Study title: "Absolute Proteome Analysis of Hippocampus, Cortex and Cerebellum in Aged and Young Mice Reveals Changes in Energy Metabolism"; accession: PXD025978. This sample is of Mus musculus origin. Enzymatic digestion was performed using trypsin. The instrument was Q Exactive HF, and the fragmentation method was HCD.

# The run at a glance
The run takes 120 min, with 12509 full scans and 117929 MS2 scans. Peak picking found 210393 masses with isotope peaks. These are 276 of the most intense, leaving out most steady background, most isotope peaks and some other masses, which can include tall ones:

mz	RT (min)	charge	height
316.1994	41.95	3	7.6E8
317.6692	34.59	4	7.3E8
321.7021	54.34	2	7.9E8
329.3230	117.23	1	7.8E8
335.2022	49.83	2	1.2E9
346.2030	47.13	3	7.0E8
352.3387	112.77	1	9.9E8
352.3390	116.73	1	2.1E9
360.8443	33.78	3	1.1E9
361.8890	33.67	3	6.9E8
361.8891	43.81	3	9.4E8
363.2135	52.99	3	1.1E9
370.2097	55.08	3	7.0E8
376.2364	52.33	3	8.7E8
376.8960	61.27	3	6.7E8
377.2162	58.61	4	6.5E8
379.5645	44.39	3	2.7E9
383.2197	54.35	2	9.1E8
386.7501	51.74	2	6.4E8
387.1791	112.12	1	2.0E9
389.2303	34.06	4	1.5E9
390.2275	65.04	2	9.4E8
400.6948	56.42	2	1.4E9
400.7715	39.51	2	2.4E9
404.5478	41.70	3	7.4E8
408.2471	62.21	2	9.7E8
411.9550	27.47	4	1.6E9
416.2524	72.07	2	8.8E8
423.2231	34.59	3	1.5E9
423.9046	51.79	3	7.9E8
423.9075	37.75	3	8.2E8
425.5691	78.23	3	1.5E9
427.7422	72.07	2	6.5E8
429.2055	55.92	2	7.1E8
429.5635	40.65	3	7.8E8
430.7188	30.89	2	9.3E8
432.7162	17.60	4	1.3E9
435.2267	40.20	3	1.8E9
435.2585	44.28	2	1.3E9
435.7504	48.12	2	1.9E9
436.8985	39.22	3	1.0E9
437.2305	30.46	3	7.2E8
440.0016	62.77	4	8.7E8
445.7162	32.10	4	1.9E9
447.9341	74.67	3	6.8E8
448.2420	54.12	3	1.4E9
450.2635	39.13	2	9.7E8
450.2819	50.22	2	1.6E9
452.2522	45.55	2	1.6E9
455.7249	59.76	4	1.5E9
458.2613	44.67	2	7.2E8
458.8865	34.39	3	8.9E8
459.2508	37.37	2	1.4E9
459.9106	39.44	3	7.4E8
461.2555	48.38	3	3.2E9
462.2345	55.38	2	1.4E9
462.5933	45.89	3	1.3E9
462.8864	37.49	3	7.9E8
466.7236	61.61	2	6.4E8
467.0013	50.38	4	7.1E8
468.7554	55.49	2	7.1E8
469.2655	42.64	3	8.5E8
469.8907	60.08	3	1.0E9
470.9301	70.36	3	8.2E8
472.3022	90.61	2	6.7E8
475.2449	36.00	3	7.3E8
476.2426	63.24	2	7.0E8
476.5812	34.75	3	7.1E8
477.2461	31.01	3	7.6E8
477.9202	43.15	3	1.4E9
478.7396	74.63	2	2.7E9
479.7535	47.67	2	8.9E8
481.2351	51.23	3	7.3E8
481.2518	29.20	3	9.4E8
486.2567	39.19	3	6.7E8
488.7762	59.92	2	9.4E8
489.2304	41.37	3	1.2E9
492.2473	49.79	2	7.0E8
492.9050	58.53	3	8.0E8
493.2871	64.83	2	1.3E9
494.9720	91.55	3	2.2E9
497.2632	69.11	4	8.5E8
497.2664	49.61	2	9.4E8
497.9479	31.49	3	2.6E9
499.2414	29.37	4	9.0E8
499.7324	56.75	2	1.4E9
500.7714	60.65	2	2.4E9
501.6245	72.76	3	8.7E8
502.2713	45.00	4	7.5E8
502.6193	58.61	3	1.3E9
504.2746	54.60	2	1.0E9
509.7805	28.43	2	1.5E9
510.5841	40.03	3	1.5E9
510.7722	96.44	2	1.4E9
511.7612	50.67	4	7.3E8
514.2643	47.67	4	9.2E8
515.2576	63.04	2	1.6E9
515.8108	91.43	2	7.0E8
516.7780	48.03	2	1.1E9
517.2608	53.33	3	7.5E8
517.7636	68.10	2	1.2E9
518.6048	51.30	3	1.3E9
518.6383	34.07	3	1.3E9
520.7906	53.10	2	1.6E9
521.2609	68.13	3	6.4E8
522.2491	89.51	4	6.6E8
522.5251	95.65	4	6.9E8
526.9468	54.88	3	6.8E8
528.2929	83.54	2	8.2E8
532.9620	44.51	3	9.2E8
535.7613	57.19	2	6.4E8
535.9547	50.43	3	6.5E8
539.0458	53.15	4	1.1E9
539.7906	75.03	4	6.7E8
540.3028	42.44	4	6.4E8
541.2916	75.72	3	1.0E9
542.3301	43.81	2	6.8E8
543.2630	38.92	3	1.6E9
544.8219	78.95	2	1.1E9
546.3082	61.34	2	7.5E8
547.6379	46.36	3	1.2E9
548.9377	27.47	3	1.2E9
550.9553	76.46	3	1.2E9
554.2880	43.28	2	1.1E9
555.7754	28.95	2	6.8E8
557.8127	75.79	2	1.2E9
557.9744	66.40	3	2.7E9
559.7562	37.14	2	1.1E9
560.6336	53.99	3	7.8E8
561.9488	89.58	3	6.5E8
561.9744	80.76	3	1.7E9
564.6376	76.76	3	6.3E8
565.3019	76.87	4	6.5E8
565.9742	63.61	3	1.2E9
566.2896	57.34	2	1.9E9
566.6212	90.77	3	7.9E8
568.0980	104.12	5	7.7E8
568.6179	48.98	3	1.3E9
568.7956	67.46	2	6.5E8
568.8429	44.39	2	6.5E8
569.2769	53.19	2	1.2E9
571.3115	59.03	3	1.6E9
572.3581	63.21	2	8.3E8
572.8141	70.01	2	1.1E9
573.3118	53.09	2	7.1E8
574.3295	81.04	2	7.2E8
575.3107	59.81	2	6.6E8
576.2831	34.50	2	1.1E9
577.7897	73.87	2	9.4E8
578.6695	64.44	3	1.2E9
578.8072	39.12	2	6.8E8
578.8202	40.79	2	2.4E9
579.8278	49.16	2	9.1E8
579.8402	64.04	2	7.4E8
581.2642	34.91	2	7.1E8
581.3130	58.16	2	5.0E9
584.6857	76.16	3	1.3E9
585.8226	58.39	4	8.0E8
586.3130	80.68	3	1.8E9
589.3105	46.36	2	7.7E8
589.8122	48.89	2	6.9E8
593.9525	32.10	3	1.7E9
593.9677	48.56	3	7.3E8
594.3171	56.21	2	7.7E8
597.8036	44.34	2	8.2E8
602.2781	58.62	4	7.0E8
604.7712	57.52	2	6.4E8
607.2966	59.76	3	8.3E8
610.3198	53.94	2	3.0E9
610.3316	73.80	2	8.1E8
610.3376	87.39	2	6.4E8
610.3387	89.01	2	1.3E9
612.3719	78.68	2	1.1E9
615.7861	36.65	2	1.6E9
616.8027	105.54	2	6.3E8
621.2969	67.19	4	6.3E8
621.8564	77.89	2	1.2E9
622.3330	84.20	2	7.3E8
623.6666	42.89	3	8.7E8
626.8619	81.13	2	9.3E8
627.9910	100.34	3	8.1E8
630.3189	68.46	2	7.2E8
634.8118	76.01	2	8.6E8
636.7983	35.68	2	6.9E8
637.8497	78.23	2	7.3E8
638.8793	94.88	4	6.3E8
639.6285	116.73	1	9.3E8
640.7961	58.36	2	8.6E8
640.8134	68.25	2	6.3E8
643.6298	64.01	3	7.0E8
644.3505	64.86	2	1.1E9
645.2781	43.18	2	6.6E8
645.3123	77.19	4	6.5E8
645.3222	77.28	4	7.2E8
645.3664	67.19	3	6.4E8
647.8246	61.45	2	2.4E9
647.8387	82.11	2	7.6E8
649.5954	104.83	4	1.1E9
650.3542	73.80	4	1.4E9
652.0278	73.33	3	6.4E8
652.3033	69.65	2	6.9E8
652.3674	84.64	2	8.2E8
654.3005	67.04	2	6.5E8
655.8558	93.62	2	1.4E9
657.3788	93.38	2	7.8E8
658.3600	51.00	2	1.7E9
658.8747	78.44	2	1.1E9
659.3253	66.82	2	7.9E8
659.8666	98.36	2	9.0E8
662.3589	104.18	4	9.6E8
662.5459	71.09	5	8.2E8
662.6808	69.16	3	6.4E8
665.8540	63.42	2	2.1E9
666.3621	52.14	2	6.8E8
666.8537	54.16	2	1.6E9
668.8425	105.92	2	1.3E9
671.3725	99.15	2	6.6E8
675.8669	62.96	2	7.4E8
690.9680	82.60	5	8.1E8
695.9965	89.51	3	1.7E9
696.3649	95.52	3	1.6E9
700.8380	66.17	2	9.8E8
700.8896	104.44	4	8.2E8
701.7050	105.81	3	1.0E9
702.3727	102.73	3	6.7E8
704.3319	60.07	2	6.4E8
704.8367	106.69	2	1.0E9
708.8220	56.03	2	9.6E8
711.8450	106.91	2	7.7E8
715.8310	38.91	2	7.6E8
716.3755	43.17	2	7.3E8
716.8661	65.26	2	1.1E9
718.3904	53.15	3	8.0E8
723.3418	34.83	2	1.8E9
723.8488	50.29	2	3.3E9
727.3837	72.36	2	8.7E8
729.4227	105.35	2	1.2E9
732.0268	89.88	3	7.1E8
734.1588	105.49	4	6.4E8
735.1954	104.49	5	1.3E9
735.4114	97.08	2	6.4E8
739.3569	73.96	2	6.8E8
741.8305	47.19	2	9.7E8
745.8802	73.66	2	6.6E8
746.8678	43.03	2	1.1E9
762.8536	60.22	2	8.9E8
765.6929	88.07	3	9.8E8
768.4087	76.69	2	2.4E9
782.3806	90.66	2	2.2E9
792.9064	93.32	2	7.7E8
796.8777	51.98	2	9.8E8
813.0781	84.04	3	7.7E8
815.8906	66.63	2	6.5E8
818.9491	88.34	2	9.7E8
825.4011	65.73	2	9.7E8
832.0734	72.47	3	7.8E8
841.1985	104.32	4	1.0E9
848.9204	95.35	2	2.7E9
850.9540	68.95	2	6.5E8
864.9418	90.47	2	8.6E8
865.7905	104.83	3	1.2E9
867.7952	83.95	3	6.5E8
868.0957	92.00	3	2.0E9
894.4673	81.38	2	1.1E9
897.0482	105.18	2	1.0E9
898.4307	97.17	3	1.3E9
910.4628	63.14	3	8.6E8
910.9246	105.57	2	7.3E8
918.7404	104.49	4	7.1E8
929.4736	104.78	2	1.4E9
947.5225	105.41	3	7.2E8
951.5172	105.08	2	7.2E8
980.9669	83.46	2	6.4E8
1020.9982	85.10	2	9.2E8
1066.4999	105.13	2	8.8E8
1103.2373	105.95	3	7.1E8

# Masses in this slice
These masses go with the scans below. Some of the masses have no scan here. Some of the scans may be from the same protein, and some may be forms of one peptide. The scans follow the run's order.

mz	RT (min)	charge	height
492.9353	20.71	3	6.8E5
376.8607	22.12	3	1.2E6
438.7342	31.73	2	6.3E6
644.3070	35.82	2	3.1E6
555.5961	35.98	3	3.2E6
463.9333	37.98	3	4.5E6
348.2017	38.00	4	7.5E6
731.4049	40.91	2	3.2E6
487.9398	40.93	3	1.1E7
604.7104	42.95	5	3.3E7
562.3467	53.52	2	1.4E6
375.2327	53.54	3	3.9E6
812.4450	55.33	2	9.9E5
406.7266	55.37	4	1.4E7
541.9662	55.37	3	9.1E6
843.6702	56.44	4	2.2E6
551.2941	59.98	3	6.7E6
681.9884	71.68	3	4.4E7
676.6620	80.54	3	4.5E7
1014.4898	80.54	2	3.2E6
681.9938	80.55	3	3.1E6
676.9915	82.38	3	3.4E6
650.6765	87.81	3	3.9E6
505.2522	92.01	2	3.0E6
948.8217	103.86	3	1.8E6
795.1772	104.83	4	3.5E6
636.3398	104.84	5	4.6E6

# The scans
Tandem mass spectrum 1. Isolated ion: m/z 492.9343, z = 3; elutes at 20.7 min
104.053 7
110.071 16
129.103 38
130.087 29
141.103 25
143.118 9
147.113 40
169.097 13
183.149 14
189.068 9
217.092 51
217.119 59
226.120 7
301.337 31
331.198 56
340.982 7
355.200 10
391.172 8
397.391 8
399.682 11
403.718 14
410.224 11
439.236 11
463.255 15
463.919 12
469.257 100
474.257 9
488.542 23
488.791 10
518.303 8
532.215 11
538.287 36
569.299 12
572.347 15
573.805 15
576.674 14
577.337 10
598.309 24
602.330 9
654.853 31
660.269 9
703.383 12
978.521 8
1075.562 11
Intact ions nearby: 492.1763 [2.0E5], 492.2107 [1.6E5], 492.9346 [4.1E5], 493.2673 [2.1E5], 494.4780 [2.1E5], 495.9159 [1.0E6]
Hits: {"APLSRDQHLQPSK": "confident, 99%"}
Source protein: Semaphorin-4A (Sema4a, Q62178)
Peak identities:
mz,ion
110.071,immonium H
129.103,y1-H2O
130.087,y1-NH3
141.103,a2
147.113,y1
169.097,b2
217.119,y2-NH3
226.120,internal-QP
331.198,y3
355.200,y6++
410.224,y7-H2O++
469.257,y12+++
572.347,y5
573.805,b10++
598.309,y10++
654.853,y11++
703.383,y12++

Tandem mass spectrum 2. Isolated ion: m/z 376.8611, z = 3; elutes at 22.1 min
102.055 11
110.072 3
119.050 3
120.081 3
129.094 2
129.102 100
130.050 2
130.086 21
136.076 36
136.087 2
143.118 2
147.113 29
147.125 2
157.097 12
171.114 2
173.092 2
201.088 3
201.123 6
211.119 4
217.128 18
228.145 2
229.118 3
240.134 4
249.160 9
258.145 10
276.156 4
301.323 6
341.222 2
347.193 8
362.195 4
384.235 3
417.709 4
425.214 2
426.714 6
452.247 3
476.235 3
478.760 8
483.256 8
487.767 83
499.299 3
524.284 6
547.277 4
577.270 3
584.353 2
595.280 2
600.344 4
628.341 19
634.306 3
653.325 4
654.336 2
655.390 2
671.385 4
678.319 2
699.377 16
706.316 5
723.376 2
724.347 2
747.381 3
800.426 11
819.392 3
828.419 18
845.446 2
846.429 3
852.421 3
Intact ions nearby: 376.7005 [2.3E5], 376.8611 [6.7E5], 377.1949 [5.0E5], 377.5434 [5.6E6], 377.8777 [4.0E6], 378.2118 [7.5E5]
Hits: {"YIEYRGAEK": "confident, 99%"}
Source protein: Solute carrier family 12 member 5 (Slc12a5, Q91V14) (or a close relative)
Peak identities:
mz,ion
102.055,immonium E
129.102,y1-H2O
130.086,y1-NH3
136.076,immonium Y
147.113,y1
249.160,a2
258.145,y2-H2O
276.156,y2
347.193,y3
362.195,y6++
417.709,y7-H2O++
426.714,y7++
483.256,y8++
723.376,y6
852.421,y7

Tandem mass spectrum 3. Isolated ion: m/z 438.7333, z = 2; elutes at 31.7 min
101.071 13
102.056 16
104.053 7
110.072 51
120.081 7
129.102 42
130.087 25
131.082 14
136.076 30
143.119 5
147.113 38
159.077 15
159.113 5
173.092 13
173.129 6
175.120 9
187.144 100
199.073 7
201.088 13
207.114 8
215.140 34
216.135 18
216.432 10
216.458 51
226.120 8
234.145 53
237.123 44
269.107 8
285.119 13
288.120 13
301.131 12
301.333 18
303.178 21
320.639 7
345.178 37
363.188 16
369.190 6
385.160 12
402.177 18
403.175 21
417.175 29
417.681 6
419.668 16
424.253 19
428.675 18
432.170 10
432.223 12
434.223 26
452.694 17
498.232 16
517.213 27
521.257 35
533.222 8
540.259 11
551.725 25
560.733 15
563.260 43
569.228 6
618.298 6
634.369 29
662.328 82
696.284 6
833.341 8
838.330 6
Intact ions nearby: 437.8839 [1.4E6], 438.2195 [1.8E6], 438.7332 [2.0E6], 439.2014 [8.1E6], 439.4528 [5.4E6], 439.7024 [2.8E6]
Hits: {"TLVMEQR": "confident, 99%"}
Source protein: Solute carrier family 12 member 5 (Slc12a5, Q91V14)
Peak identities:
mz,ion
101.071,immonium Q
102.056,immonium E
104.053,immonium M
175.120,y1
187.144,a2
215.140,b2
303.178,y2
432.223,y3
563.260,y4
662.328,y5
Another precursor seems to contribute: TYHMYHAESISAESK/4 at m/z 439.20, with y1 147.113, y2 234.145, y3 363.188, b3 402.177, y4 434.223, y5 521.257, b4 533.222, b5 696.284, b6 833.341

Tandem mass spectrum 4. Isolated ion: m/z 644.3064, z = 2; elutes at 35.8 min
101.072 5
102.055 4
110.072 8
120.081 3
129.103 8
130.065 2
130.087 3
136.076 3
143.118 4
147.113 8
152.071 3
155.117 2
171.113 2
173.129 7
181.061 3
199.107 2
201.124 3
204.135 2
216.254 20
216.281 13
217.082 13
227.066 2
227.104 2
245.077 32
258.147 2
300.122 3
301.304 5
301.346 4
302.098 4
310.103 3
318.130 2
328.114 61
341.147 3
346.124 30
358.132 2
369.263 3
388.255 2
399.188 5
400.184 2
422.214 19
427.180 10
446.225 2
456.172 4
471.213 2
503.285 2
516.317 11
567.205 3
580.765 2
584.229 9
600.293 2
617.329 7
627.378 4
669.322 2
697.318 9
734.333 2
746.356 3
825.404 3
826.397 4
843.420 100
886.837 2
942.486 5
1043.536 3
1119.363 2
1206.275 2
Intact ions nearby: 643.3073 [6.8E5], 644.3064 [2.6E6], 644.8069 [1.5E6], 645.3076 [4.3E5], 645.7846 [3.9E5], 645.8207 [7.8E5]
Hits: {"DETVPENDQIK": "confident, 99%"}
Source protein: A-kinase anchor protein 1, mitochondrial (Akap1, O08715)
Peak identities:
mz,ion
101.072,immonium Q
102.055,immonium E
129.103,y1-H2O
130.087,y1-NH3
147.113,y1
173.129,internal-TV-CO
199.107,internal-PE-CO
201.124,internal-TV
217.082,a2
227.066,b2-H2O
227.104,internal-PE
245.077,b2
318.130,a3
328.114,b3-H2O
341.147,internal-PEN
346.124,b3
388.255,y3
422.214,y7++
427.180,b4-H2O
456.172,internal-PEND
503.285,y4
584.229,internal-PENDQ
600.293,y5-NH3
617.329,y5
697.318,internal-PENDQI
825.404,y7-H2O
826.397,y7-NH3
843.420,y7
942.486,y8
1043.536,y9

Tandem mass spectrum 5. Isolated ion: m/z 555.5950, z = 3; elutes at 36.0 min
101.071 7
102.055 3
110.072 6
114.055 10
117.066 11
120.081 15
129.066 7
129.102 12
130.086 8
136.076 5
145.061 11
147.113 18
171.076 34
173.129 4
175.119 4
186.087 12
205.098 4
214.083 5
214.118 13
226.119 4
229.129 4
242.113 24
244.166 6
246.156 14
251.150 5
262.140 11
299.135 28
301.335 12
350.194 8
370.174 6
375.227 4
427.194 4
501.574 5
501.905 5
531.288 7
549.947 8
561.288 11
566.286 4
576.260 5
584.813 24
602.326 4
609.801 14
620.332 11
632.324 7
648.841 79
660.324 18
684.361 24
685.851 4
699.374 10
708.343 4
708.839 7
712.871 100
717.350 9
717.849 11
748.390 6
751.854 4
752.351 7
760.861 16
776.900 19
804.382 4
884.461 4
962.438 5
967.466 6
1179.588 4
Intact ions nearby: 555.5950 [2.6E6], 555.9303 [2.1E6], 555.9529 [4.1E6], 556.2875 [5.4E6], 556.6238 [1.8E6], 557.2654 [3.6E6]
Hits: {"GSSNTSDRDLAGELDK": "confident, 99%"}
Source protein: A-kinase anchor protein 1, mitochondrial (Akap1, O08715)
Peak identities:
mz,ion
102.055,immonium E
117.066,a2
129.102,y1-H2O
130.086,y1-NH3
145.061,b2
147.113,y1
214.083,b3-H2O
262.140,y2
375.227,y3
561.288,y5
566.286,y10++
609.801,y11++
632.324,y6
660.324,y12++
708.343,y13-H2O++
708.839,y13-NH3++
717.350,y13++
717.849,y13++ isotope
751.854,y14-H2O++
752.351,y14-NH3++
760.861,y14++
804.382,y15++

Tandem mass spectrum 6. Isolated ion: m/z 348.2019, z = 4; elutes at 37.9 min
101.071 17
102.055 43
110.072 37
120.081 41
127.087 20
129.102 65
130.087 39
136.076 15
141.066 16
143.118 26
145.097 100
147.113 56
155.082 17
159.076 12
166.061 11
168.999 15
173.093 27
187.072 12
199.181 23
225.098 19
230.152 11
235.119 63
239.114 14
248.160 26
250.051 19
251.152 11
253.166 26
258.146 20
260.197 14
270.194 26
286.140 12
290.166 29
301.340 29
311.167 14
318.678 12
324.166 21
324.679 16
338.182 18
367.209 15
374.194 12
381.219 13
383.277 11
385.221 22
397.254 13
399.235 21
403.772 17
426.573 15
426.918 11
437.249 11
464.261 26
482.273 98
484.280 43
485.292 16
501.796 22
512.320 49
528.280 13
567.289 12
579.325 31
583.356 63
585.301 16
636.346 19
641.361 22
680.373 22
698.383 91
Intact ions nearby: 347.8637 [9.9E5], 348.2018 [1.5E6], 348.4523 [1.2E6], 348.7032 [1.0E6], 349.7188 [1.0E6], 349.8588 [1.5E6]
Hits: {"LLRLEEGPPHTK": "confident, 99%"}
Source protein: Solute carrier family 12 member 5 (Slc12a5, Q91V14) (or a close relative)
Peak identities:
mz,ion
102.055,immonium E
110.072,immonium H
129.102,y1-H2O
130.087,y1-NH3
147.113,y1
199.181,a2
230.152,y2-H2O
248.160,y2
290.166,y5++
318.678,y6++
367.209,y3-H2O
374.194,y7-H2O++
383.277,b3
385.221,y3
399.235,internal-RLE
464.261,y4-H2O
482.273,y4
512.320,internal-LRLE
528.280,internal-RLEE
579.325,y5
636.346,y6

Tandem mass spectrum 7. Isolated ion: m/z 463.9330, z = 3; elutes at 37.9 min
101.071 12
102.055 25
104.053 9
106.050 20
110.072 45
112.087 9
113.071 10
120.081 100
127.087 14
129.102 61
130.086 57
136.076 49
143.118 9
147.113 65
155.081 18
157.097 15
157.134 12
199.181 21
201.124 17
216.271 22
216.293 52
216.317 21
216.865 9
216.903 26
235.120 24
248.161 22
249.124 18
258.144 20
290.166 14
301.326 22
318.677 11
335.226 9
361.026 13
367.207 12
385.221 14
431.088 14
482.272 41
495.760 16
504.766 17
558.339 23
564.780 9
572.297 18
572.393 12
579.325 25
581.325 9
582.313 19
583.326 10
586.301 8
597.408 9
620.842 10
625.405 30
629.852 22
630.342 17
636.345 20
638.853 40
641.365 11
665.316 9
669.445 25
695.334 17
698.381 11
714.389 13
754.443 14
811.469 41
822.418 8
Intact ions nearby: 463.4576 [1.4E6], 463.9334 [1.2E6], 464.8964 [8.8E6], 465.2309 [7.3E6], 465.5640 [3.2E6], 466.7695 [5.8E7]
The same neutral mass as scan 6, at another charge and at about the same time. The peaks in common include scan 6's y1, y2, y3, y4, y5, y5++, y6 and y6++.
Hits: {"LLRLEEGPPHTK": "confident, 99%"}
Source protein: Solute carrier family 12 member 5 (Slc12a5, Q91V14) (or a close relative)
Peak identities:
mz,ion
102.055,immonium E
110.072,immonium H
112.087,immonium R-NH3
129.102,y1-H2O
130.086,y1-NH3
147.113,y1
199.181,a2
248.161,y2
290.166,y5++
318.677,y6++
367.207,y3-H2O
385.221,y3
482.272,y4
579.325,y5
582.313,y10++
597.408,a5
625.405,b5
629.852,y11-H2O++
630.342,y11-NH3++
636.345,y6
638.853,y11++
754.443,b6
811.469,b7

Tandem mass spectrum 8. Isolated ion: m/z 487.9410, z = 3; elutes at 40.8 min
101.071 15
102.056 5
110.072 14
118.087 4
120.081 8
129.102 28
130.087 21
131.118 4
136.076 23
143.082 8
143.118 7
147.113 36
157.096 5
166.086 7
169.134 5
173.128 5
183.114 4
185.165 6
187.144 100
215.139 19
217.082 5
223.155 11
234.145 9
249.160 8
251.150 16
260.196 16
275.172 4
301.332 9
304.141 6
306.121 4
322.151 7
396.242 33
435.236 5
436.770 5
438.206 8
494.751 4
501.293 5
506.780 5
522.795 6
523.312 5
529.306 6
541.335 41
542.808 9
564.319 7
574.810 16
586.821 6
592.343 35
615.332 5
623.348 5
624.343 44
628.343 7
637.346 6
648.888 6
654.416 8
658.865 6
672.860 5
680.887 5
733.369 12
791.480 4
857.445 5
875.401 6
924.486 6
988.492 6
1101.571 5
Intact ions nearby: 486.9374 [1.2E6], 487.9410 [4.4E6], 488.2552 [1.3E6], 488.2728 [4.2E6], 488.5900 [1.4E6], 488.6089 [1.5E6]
Hits: {"TLVM(ox)EQRSQILK": "confident, 99%"}
Source protein: Solute carrier family 12 member 5 (Slc12a5, Q91V14)
Peak identities:
mz,ion
101.071,immonium Q
102.056,immonium E
129.102,y1-H2O
130.087,y1-NH3
147.113,y1
187.144,y3++
215.139,b2
260.196,y2
436.770,y7++
501.293,y8++
542.808,y9-CH4SO++
574.810,y9++
592.343,y10-CH4SO++
615.332,y10-H2O++
624.343,y10++
648.888,y11-CH4SO++
680.887,y11++

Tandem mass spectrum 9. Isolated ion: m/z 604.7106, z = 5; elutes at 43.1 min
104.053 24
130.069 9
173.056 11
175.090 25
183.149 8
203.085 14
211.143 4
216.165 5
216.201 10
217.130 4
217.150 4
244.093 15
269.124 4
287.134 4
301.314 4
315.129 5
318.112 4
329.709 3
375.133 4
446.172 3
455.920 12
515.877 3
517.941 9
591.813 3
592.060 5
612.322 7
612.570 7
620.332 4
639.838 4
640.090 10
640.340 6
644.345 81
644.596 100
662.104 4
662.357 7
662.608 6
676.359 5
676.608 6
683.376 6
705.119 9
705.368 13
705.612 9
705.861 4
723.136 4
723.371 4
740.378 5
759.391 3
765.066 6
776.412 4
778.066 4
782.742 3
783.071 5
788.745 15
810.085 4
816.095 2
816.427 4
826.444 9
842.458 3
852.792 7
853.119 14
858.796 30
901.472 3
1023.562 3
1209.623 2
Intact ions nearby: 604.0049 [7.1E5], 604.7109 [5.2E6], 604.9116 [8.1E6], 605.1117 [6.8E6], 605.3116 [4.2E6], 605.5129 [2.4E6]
Hits: unassigned

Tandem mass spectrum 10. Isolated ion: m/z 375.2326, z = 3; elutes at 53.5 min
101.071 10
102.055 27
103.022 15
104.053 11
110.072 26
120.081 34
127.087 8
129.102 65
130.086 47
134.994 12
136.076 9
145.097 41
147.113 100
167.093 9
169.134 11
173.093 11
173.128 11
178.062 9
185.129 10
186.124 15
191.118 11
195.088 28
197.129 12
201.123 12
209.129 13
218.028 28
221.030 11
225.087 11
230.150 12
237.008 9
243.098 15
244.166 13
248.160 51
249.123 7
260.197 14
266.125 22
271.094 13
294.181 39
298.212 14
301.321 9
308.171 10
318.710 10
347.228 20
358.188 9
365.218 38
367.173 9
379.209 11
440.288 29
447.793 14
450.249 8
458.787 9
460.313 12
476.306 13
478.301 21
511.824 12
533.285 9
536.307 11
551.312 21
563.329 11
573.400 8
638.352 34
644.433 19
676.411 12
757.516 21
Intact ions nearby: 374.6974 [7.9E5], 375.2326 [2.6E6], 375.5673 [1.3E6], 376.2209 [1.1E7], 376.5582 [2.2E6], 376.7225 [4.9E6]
Hits: {"TAGHLALLVTK": "confident, 99%"}
Source protein: Solute carrier family 12 member 5 (Slc12a5, Q91V14)
Peak identities:
mz,ion
110.072,immonium H
129.102,y1-H2O
130.086,y1-NH3
145.097,a2
147.113,y1
173.093,b2
230.150,y2-H2O
248.160,y2
266.125,internal-AGH
298.212,internal-LAL
308.171,internal-GHL
347.228,y3
367.173,b4
379.209,internal-AGHL
447.793,y8++
460.313,y4
476.306,y9++
511.824,y10++
533.285,b6-H2O
573.400,y5
644.433,y6
757.516,y7

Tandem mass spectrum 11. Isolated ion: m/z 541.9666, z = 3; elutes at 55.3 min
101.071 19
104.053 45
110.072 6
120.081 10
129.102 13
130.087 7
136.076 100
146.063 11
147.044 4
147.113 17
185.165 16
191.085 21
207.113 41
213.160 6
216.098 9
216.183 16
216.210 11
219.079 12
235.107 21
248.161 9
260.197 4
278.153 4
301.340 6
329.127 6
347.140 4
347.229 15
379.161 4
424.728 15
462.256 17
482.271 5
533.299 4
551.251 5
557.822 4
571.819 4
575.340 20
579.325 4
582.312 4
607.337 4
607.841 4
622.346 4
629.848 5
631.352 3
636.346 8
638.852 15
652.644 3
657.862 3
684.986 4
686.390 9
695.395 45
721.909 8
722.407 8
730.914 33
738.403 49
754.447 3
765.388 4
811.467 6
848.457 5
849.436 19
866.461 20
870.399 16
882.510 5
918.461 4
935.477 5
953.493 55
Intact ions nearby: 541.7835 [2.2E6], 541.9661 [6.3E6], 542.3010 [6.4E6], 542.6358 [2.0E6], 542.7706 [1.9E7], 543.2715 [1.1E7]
Compared with scan 6, this peptide measures about 234.10 Da heavier. Recurring here: that scan's y1, y2, y4, y5 and y6.
Hits: {"YALLRLEEGPPHTK": "confident, 99%"}
Source protein: Solute carrier family 12 member 5 (Slc12a5, Q91V14) (or a close relative)
Peak identities:
mz,ion
110.072,immonium H
129.102,y1-H2O
130.087,y1-NH3
136.076,immonium Y
147.113,y1
207.113,a2
235.107,b2
248.161,y2
482.271,y4
571.819,b10++
579.325,y5
582.312,y10++
629.848,y11-H2O++
636.346,y6
638.852,y11++
686.390,y12-H2O++
695.395,y12++
721.909,y13-H2O++
722.407,y13-NH3++
730.914,y13++
765.388,y7
Another precursor seems to contribute: MSQYLDSLK/2 at m/z 542.77, with b2 219.079, y2 260.197, b3 347.140, y3 347.229, y4 462.256, y5 575.340, y6 738.403, y7 866.461, y8 953.493

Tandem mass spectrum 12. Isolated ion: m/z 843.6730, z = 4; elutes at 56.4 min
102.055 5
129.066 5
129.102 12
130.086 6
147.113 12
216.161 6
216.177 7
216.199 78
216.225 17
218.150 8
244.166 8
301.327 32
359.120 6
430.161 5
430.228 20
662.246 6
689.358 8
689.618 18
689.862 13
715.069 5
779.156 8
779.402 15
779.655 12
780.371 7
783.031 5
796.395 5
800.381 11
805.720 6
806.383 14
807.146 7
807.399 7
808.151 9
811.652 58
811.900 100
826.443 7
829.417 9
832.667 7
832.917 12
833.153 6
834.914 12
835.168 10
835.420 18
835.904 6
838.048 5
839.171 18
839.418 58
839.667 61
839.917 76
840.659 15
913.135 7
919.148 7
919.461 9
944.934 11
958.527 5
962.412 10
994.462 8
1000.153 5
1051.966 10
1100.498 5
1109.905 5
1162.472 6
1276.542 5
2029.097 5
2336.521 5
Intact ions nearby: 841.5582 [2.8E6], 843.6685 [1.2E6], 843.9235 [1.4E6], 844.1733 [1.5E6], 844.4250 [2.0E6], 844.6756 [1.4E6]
Hits: no confident match

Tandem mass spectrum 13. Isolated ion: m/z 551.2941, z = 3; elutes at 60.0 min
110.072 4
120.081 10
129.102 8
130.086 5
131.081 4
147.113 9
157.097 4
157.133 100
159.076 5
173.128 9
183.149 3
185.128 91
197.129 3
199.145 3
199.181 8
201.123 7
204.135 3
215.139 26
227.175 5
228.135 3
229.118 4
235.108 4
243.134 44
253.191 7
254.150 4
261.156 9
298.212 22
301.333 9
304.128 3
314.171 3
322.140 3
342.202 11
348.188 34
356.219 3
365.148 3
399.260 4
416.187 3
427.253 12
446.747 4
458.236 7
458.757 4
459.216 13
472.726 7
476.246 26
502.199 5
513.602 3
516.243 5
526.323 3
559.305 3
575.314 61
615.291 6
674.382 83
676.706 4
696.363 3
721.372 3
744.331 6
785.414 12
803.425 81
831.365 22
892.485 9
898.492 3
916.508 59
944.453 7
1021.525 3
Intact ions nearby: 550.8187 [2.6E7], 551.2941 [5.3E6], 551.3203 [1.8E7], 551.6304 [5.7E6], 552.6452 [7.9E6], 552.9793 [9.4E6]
Hits: {"LPSSFVEPVHSEPVK": "fairly confident, 90%"}
Source protein: A-kinase anchor protein 1, mitochondrial (Akap1, O08715)
Peak identities:
mz,ion
110.072,immonium H
120.081,immonium F
129.102,y1-H2O
130.086,y1-NH3
147.113,y1
183.149,a2
446.747,y8++
559.305,y5
696.363,y6
721.372,y13++
892.485,y8
1021.525,y9
Another precursor seems to contribute: ALLEVVQSGGK/2 at m/z 550.82, with b2 185.128, y2 204.135, y3 261.156, b3 298.212, y4 348.188, b4 427.253, y5 476.246, b5 526.323, y6 575.314, y7 674.382, y8 803.425, y9 916.508

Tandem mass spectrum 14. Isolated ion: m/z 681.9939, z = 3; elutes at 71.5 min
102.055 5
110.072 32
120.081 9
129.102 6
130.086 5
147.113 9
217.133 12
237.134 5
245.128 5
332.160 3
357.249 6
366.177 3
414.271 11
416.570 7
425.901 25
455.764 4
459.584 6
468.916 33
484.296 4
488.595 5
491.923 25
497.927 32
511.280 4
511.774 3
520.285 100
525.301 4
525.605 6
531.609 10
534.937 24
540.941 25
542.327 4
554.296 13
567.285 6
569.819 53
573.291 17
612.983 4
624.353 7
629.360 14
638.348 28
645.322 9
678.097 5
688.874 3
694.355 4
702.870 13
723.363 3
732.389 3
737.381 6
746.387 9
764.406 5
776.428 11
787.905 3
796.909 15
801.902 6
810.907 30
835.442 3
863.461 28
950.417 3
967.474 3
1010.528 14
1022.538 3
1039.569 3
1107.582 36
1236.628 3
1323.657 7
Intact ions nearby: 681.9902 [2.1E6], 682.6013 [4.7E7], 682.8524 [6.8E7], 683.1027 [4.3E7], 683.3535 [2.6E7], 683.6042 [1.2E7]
Hits: {"M(ox)RIFTVAQMDDNSIQMK": "fairly confident, 85%"}
Source protein: Solute carrier family 12 member 5 (Slc12a5, Q91V14) (or a close relative)
Peak identities:
mz,ion
120.081,immonium F
129.102,y1-H2O
130.086,y1-NH3
147.113,y1
746.387,b6-H2O
764.406,b6
835.442,b7
950.417,y8

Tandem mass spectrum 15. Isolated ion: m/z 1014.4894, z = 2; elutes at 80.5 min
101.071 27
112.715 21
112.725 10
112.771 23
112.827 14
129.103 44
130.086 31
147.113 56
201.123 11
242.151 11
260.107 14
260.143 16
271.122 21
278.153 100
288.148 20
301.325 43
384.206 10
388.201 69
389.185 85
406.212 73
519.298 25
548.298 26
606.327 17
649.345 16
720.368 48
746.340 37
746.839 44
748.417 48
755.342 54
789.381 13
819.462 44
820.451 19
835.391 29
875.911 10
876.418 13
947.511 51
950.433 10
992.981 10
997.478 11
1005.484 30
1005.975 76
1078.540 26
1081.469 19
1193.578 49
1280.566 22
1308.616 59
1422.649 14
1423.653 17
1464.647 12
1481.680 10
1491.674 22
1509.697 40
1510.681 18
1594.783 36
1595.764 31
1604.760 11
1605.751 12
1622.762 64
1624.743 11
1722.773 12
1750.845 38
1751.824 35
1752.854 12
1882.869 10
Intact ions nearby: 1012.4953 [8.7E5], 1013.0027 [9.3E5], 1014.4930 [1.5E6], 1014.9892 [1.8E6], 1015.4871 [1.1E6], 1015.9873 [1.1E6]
Relative to scan 14, this peptide measures about 16.00 Da lighter. Recurring here: scan 14's y1 and y8. Shifted by that mass: scan 14's b6 to 748.417, b7 to 819.462.
Hits: {"MRIFTVAQMDDNSIQMK": "confident, 99%"}
Source protein: Solute carrier family 12 member 5 (Slc12a5, Q91V14) (or a close relative)
Peak identities:
mz,ion
101.071,immonium Q
129.103,y1-H2O
130.086,y1-NH3
147.113,y1
201.123,internal-TV
242.151,internal-IQ
260.107,internal-QM
260.143,y2-H2O
271.122,b2-NH3
278.153,y2
288.148,b2
384.206,b3-NH3
388.201,y3-H2O
389.185,y3-NH3
406.212,y3
519.298,y4
548.298,b4
606.327,y5
649.345,b5
720.368,y6
746.340,b13-H2O++
746.839,b13-NH3++
748.417,b6
755.342,b13++
819.462,b7
835.391,y7
875.911,b15++
876.418,b15++ isotope
947.511,b8
950.433,y8
1005.484,parent-H2O++
1005.975,parent-NH3++
1078.540,b9
1081.469,y9
1193.578,b10
1280.566,y11
1308.616,b11
1422.649,b12
1423.653,b12 isotope
1481.680,a13
1491.674,b13-H2O
1509.697,b13
1604.760,b14-H2O
1605.751,b14-NH3
1622.762,b14
1750.845,b15

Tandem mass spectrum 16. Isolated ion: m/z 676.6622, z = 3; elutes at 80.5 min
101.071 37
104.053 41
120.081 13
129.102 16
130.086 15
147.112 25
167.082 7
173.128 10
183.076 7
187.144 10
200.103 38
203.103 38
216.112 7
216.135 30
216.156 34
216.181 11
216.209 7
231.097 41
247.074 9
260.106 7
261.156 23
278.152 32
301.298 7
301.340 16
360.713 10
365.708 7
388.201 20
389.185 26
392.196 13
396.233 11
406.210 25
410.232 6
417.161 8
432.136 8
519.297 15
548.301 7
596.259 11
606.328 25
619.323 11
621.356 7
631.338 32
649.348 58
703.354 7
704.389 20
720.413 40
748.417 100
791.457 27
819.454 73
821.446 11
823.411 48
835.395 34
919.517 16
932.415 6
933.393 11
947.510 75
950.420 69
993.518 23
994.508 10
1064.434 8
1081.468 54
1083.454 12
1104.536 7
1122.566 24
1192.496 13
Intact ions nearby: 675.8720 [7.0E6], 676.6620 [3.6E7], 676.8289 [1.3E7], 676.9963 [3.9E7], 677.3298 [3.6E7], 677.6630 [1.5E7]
The same neutral mass as scan 15, at another charge and at about the same time. Shared peaks include scan 15's y1, y2, y3, y4, y5, y7, y8 and y9.
Hits: {"MRIFTVAQMDDNSIQMK": "confident, 99%"}
Source protein: Solute carrier family 12 member 5 (Slc12a5, Q91V14) (or a close relative)
Peak identities:
mz,ion
101.071,immonium Q
104.053,immonium M
120.081,immonium F
129.102,y1-H2O
130.086,y1-NH3
147.112,y1
200.103,internal-AQ
247.074,internal-MD
260.106,internal-QM
278.152,y2
365.708,b6-H2O++
388.201,y3-H2O
389.185,y3-NH3
406.210,y3
410.232,b7++
432.136,internal-DDNS
519.297,y4
548.301,b4
596.259,y10-H2O++
606.328,y5
621.356,a5
631.338,b5-H2O
649.348,b5
748.417,b6
791.457,a7
819.454,b7
835.395,y7
919.517,a8
932.415,y8-H2O
933.393,y8-NH3
947.510,b8
950.420,y8
1064.434,y9-NH3
1081.468,y9
1192.496,y10-NH3
Another precursor seems to contribute: TEEGLGFNIMGGK/2 at m/z 676.83, with b2 231.097, y3 261.156, y4 392.196, b4 417.161, y6 619.323, y8 823.411, y10 993.518, y11 1122.566

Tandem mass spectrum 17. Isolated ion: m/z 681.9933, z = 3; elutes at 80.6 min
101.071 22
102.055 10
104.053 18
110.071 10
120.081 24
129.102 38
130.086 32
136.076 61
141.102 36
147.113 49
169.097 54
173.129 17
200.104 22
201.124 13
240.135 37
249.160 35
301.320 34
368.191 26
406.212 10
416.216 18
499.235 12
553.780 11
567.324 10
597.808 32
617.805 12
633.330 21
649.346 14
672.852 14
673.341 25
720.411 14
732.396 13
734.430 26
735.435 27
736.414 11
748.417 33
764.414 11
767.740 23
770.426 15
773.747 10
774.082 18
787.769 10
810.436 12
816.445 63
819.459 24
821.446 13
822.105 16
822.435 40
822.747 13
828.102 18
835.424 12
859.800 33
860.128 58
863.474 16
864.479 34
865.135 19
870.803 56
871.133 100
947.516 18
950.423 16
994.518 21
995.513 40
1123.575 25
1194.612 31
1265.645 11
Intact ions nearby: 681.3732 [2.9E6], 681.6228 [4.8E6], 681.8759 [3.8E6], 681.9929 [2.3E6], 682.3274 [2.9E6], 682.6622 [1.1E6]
Against scan 16, the neutral mass is about 15.99 Da heavier. Shared peaks include that scan's b5, b6, b7, b8, y1, y3 and y8.
Hits: {"MRIFTVAQM(ox)DDNSIQMK": "confident, 99%"}
Source protein: Solute carrier family 12 member 5 (Slc12a5, Q91V14) (or a close relative)
Peak identities:
mz,ion
101.071,immonium Q
104.053,immonium M
120.081,immonium F
129.102,y1-H2O
130.086,y1-NH3
147.113,y1
201.124,b3++
406.212,y3
649.346,b5
748.417,b6
819.459,b7
947.516,b8
950.423,y8

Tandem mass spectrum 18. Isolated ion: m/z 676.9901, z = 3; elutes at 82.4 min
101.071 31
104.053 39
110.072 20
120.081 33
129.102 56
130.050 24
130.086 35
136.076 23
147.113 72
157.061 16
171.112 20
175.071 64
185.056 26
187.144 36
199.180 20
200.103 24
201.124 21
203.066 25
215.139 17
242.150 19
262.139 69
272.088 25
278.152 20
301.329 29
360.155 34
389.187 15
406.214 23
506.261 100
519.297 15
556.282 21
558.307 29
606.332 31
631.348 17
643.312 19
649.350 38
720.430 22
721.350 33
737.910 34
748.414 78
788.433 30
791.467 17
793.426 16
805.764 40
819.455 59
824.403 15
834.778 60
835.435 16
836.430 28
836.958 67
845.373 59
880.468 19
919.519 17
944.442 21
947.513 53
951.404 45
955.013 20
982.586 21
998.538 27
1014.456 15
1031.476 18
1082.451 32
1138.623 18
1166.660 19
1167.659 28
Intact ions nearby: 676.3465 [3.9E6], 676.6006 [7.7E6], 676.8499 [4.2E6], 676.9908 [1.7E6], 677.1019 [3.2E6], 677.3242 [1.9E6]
Compared with scan 16, this peptide measures about 0.98 Da heavier. The peaks in common include scan 16's b6, b7, b8, y1, y2, y3, y4 and y5. Shifted by that mass: that scan's y8 to 951.404, y9 to 1082.451.
Hits: {"MRIFTVAQMDDN(deam)SIQMK": "confident, 98%"}
Source protein: Solute carrier family 12 member 5 (Slc12a5, Q91V14) (or a close relative)
Peak identities:
mz,ion
101.071,immonium Q
104.053,immonium M
120.081,immonium F
129.102,y1-H2O
130.086,y1-NH3
147.113,y1
201.124,b3++
278.152,y2
389.187,y3-NH3
406.214,y3
519.297,y4
606.332,y5
631.348,b5-H2O
649.350,b5
721.350,y6
748.414,b6
819.455,b7
919.519,a8
947.513,b8
951.404,y8
1082.451,y9

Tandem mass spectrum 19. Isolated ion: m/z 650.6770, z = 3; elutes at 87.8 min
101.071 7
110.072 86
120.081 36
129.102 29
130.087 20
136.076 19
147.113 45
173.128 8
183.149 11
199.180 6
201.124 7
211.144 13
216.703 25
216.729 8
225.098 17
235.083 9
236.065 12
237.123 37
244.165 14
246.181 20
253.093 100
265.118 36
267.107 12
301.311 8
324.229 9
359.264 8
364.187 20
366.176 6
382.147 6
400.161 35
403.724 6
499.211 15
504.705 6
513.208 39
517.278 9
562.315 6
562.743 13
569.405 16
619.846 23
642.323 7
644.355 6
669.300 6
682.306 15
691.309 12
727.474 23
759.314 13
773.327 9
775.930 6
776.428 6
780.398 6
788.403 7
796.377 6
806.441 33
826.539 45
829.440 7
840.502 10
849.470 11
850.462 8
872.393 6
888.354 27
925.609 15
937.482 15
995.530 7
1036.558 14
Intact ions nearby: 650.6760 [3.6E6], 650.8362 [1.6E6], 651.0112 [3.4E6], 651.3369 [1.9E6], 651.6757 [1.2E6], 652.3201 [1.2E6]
Hits: {"DHFLMDEHVVGTPLLVK": "confident, 99%"}
Source protein: Semaphorin-4A (Sema4a, Q62178)
Peak identities:
mz,ion
110.072,immonium H
120.081,immonium F
129.102,y1-H2O
130.087,y1-NH3
147.113,y1
183.149,internal-PL-CO
211.144,internal-PL
225.098,a2
235.083,b2-H2O
246.181,y2
253.093,b2
267.107,internal-EH
324.229,internal-PLL
359.264,y3
366.176,internal-EHV
382.147,b3-H2O
400.161,b3
513.208,b8++
562.743,b9++
569.405,y5
682.306,b12-H2O++
691.309,b12++
727.474,y7
759.314,b6
775.930,y14++
776.428,y14++ isotope
796.377,b14++
826.539,y8
849.470,y15++
888.354,b7
925.609,y9
Another precursor seems to contribute: TYVMPFGLGTSK/2 at m/z 650.84, with b2 265.118, b3 364.187, y6 562.315, y8 806.441, y9 937.482

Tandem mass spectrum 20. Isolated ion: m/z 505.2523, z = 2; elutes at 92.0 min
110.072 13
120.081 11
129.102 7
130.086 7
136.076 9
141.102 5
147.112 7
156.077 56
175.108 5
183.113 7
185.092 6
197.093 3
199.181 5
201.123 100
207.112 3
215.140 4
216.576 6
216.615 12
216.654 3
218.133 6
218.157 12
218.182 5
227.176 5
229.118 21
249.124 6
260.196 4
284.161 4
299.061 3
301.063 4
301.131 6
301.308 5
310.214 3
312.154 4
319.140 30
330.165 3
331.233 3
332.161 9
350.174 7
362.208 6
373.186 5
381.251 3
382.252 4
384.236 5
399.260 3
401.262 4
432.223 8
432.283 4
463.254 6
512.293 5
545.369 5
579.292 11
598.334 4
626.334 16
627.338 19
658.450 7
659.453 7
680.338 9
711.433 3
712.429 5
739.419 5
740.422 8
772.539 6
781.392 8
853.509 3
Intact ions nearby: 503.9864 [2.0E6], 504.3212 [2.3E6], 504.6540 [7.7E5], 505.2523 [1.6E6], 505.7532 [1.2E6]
Hits: {"DLTTFLYH": "confident, 99%"}
Source protein: Solute carrier family 12 member 5 (Slc12a5, Q91V14)
Peak identities:
mz,ion
110.072,immonium H
120.081,immonium F
136.076,immonium Y
156.077,y1
201.123,a2
215.140,internal-LT
229.118,b2
249.124,internal-TF
301.131,y2-H2O
312.154,b3-H2O
319.140,y2
330.165,b3
362.208,internal-TFL
432.223,y3
463.254,internal-LTTF
579.292,y4
680.338,y5
781.392,y6

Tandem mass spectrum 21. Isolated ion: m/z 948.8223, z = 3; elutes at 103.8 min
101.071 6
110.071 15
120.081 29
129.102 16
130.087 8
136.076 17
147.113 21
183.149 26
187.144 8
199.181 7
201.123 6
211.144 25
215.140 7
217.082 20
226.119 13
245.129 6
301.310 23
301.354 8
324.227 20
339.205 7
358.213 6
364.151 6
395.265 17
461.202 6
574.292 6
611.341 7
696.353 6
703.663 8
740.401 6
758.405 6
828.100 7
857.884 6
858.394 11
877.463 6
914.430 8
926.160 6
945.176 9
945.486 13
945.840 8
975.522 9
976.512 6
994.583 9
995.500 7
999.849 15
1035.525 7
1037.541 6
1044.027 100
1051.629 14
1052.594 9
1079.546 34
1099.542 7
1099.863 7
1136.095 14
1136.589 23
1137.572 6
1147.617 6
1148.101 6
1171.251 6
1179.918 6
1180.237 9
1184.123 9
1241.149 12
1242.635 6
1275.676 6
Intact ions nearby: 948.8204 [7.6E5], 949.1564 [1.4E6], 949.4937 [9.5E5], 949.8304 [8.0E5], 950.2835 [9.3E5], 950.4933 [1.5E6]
Hits: {"SEFPILAPGGGEGEEVSHGPPQVAELLK": "fairly confident, 90%"}
Source protein: A-kinase anchor protein 1, mitochondrial (Akap1, O08715)
Peak identities:
mz,ion
101.071,immonium Q
110.071,immonium H
120.081,immonium F
129.102,y1-H2O
130.087,y1-NH3
147.113,y1
183.149,internal-PI-CO
187.144,y3++
211.144,internal-PI
217.082,b2
226.119,internal-PQ
245.129,internal-FP
324.227,internal-PIL
339.205,internal-LAPG
358.213,internal-FPI
364.151,b3
395.265,internal-PILA
461.202,b4
574.292,b5
740.401,b7-H2O
758.405,b7
994.583,y9
995.500,y20++
1035.525,y21-NH3++
1044.027,y21++
1051.629,y10
1079.546,y22++
1136.095,y23++
1136.589,y23++ isotope
1137.572,b12-H2O
1184.123,y24-NH3++
1241.149,y25++

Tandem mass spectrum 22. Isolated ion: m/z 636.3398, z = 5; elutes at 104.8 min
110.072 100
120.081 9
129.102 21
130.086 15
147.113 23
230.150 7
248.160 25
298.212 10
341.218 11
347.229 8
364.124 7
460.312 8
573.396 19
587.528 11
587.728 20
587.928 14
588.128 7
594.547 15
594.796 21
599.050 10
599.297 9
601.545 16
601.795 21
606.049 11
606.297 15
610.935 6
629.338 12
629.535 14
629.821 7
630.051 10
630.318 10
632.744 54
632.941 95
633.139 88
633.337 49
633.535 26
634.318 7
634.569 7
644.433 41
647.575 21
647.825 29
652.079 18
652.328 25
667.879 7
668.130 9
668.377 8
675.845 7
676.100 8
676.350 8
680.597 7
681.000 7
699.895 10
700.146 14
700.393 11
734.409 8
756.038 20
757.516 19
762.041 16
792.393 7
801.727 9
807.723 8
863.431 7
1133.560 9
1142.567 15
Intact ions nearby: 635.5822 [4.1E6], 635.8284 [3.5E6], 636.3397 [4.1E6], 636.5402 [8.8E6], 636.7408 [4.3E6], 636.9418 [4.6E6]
Compared with scan 10, this peptide measures about 2053.99 Da heavier. Shared peaks include that scan's y1, y2, y3, y4, y5, y6 and y7.
Hits: {"EDHQTWRNFIELVRETTAGHLALLVTK": "fairly confident, 90%"}
Source protein: Solute carrier family 12 member 5 (Slc12a5, Q91V14)
Peak identities:
mz,ion
110.072,immonium H
120.081,immonium F
129.102,y1-H2O
130.086,y1-NH3
147.113,y1
230.150,y2-H2O
248.160,y2
298.212,internal-LAL
347.229,y3
364.124,b3-H2O
460.312,y4
573.396,y5
587.528,y25^5
587.728,y25^5 isotope
587.928,y25^5 2nd isotope
588.128,y25^5 3rd isotope
632.744,parent-H2O^5
632.941,parent-NH3^5
633.139,parent-NH3^5 isotope
633.337,parent-NH3^5 2nd isotope
633.535,parent-NH3^5 3rd isotope
644.433,y6
757.516,y7
762.041,b19+++
807.723,b20+++
1133.560,b19-H2O++
1142.567,b19++

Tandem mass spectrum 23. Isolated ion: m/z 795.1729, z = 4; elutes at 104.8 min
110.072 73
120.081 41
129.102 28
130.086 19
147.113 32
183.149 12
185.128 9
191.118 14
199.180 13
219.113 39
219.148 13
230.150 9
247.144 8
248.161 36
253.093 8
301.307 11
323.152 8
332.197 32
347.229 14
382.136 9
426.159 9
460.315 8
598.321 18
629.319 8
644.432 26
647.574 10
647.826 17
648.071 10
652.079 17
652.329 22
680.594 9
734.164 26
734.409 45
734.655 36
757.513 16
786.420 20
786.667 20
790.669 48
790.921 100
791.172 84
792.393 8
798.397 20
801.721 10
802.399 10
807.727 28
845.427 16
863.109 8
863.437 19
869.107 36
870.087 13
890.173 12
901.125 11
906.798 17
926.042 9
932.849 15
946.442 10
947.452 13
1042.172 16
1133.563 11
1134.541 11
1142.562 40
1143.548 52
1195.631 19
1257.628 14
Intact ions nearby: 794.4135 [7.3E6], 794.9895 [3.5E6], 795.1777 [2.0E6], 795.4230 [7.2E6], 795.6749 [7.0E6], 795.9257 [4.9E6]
The same neutral mass as scan 22, in a different charge state and at about the same time. Shared peaks include scan 22's b19++, b20+++, y1, y2, y3, y4, y6 and y7.
Hits: {"EDHQTWRNFIELVRETTAGHLALLVTK": "fairly confident, 90%"}
Source protein: Solute carrier family 12 member 5 (Slc12a5, Q91V14)
Peak identities:
mz,ion
110.072,immonium H
120.081,immonium F
129.102,y1-H2O
130.086,y1-NH3
147.113,y1
185.128,internal-LA
230.150,y2-H2O
248.161,y2
253.093,internal-DH
347.229,y3
382.136,b3
460.315,y4
644.432,y6
757.513,y7
790.669,parent-H2O++++
790.921,parent-NH3++++
791.172,parent-NH3++++ isotope
807.727,b20+++
845.427,b21+++
869.107,b22+++
890.173,y23+++
906.798,b23+++
926.042,y17++
932.849,y24+++
1133.563,b19-H2O++
1142.562,b19++

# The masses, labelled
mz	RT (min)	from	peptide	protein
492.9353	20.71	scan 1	APLSRDQHLQPSK	Sema4a
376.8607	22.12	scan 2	YIEYRGAEK	Slc12a5 (or a close relative)
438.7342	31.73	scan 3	TLVMEQR	Slc12a5
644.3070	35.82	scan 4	DETVPENDQIK	Akap1
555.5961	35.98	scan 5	GSSNTSDRDLAGELDK	Akap1
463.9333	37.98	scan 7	LLRLEEGPPHTK	Slc12a5 (or a close relative)
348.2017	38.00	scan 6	LLRLEEGPPHTK	Slc12a5 (or a close relative)
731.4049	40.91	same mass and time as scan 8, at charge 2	TLVM(ox)EQRSQILK	Slc12a5
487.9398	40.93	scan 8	TLVM(ox)EQRSQILK	Slc12a5
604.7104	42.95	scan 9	unknown	-
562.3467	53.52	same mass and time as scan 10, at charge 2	TAGHLALLVTK	Slc12a5
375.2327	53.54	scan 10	TAGHLALLVTK	Slc12a5
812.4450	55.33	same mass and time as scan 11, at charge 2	YALLRLEEGPPHTK	Slc12a5 (or a close relative)
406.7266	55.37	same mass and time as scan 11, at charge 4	YALLRLEEGPPHTK	Slc12a5 (or a close relative)
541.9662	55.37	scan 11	YALLRLEEGPPHTK	Slc12a5 (or a close relative)
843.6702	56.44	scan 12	unknown	-
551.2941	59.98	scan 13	LPSSFVEPVHSEPVK	Akap1
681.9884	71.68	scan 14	M(ox)RIFTVAQMDDNSIQMK	Slc12a5 (or a close relative)
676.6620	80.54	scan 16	MRIFTVAQMDDNSIQMK	Slc12a5 (or a close relative)
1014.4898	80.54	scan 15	MRIFTVAQMDDNSIQMK	Slc12a5 (or a close relative)
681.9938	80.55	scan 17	MRIFTVAQM(ox)DDNSIQMK	Slc12a5 (or a close relative)
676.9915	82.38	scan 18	MRIFTVAQMDDN(deam)SIQMK	Slc12a5 (or a close relative)
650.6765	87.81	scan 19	DHFLMDEHVVGTPLLVK	Sema4a
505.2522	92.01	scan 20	DLTTFLYH	Slc12a5
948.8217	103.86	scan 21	SEFPILAPGGGEGEEVSHGPPQVAELLK	Akap1
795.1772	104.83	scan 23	EDHQTWRNFIELVRETTAGHLALLVTK	Slc12a5
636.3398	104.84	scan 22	EDHQTWRNFIELVRETTAGHLALLVTK	Slc12a5

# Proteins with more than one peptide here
- Scans 1 and 19: 2 peptides of Semaphorin-4A (Sema4a, Q62178). These scans cover residues 394-410 and 727-739 of its 760 residues.
- Scans 2, 3, 6, 7, 8, 10, 11, 14, 15, 16, 17, 18, 20, 22 and 23: 9 peptides of Solute carrier family 12 member 5 (Slc12a5, Q91V14). These scans cover residues 654-662, 678-691, 806-832, 879-895, 897-904 and 929-940 of its 1138 residues. 4 of the peptides could also come from a close relative.
- Scans 4, 5, 13 and 21: 4 peptides of A-kinase anchor protein 1, mitochondrial (Akap1, O08715). These scans cover residues 220-247, 256-270 and 281-307 of its 857 residues.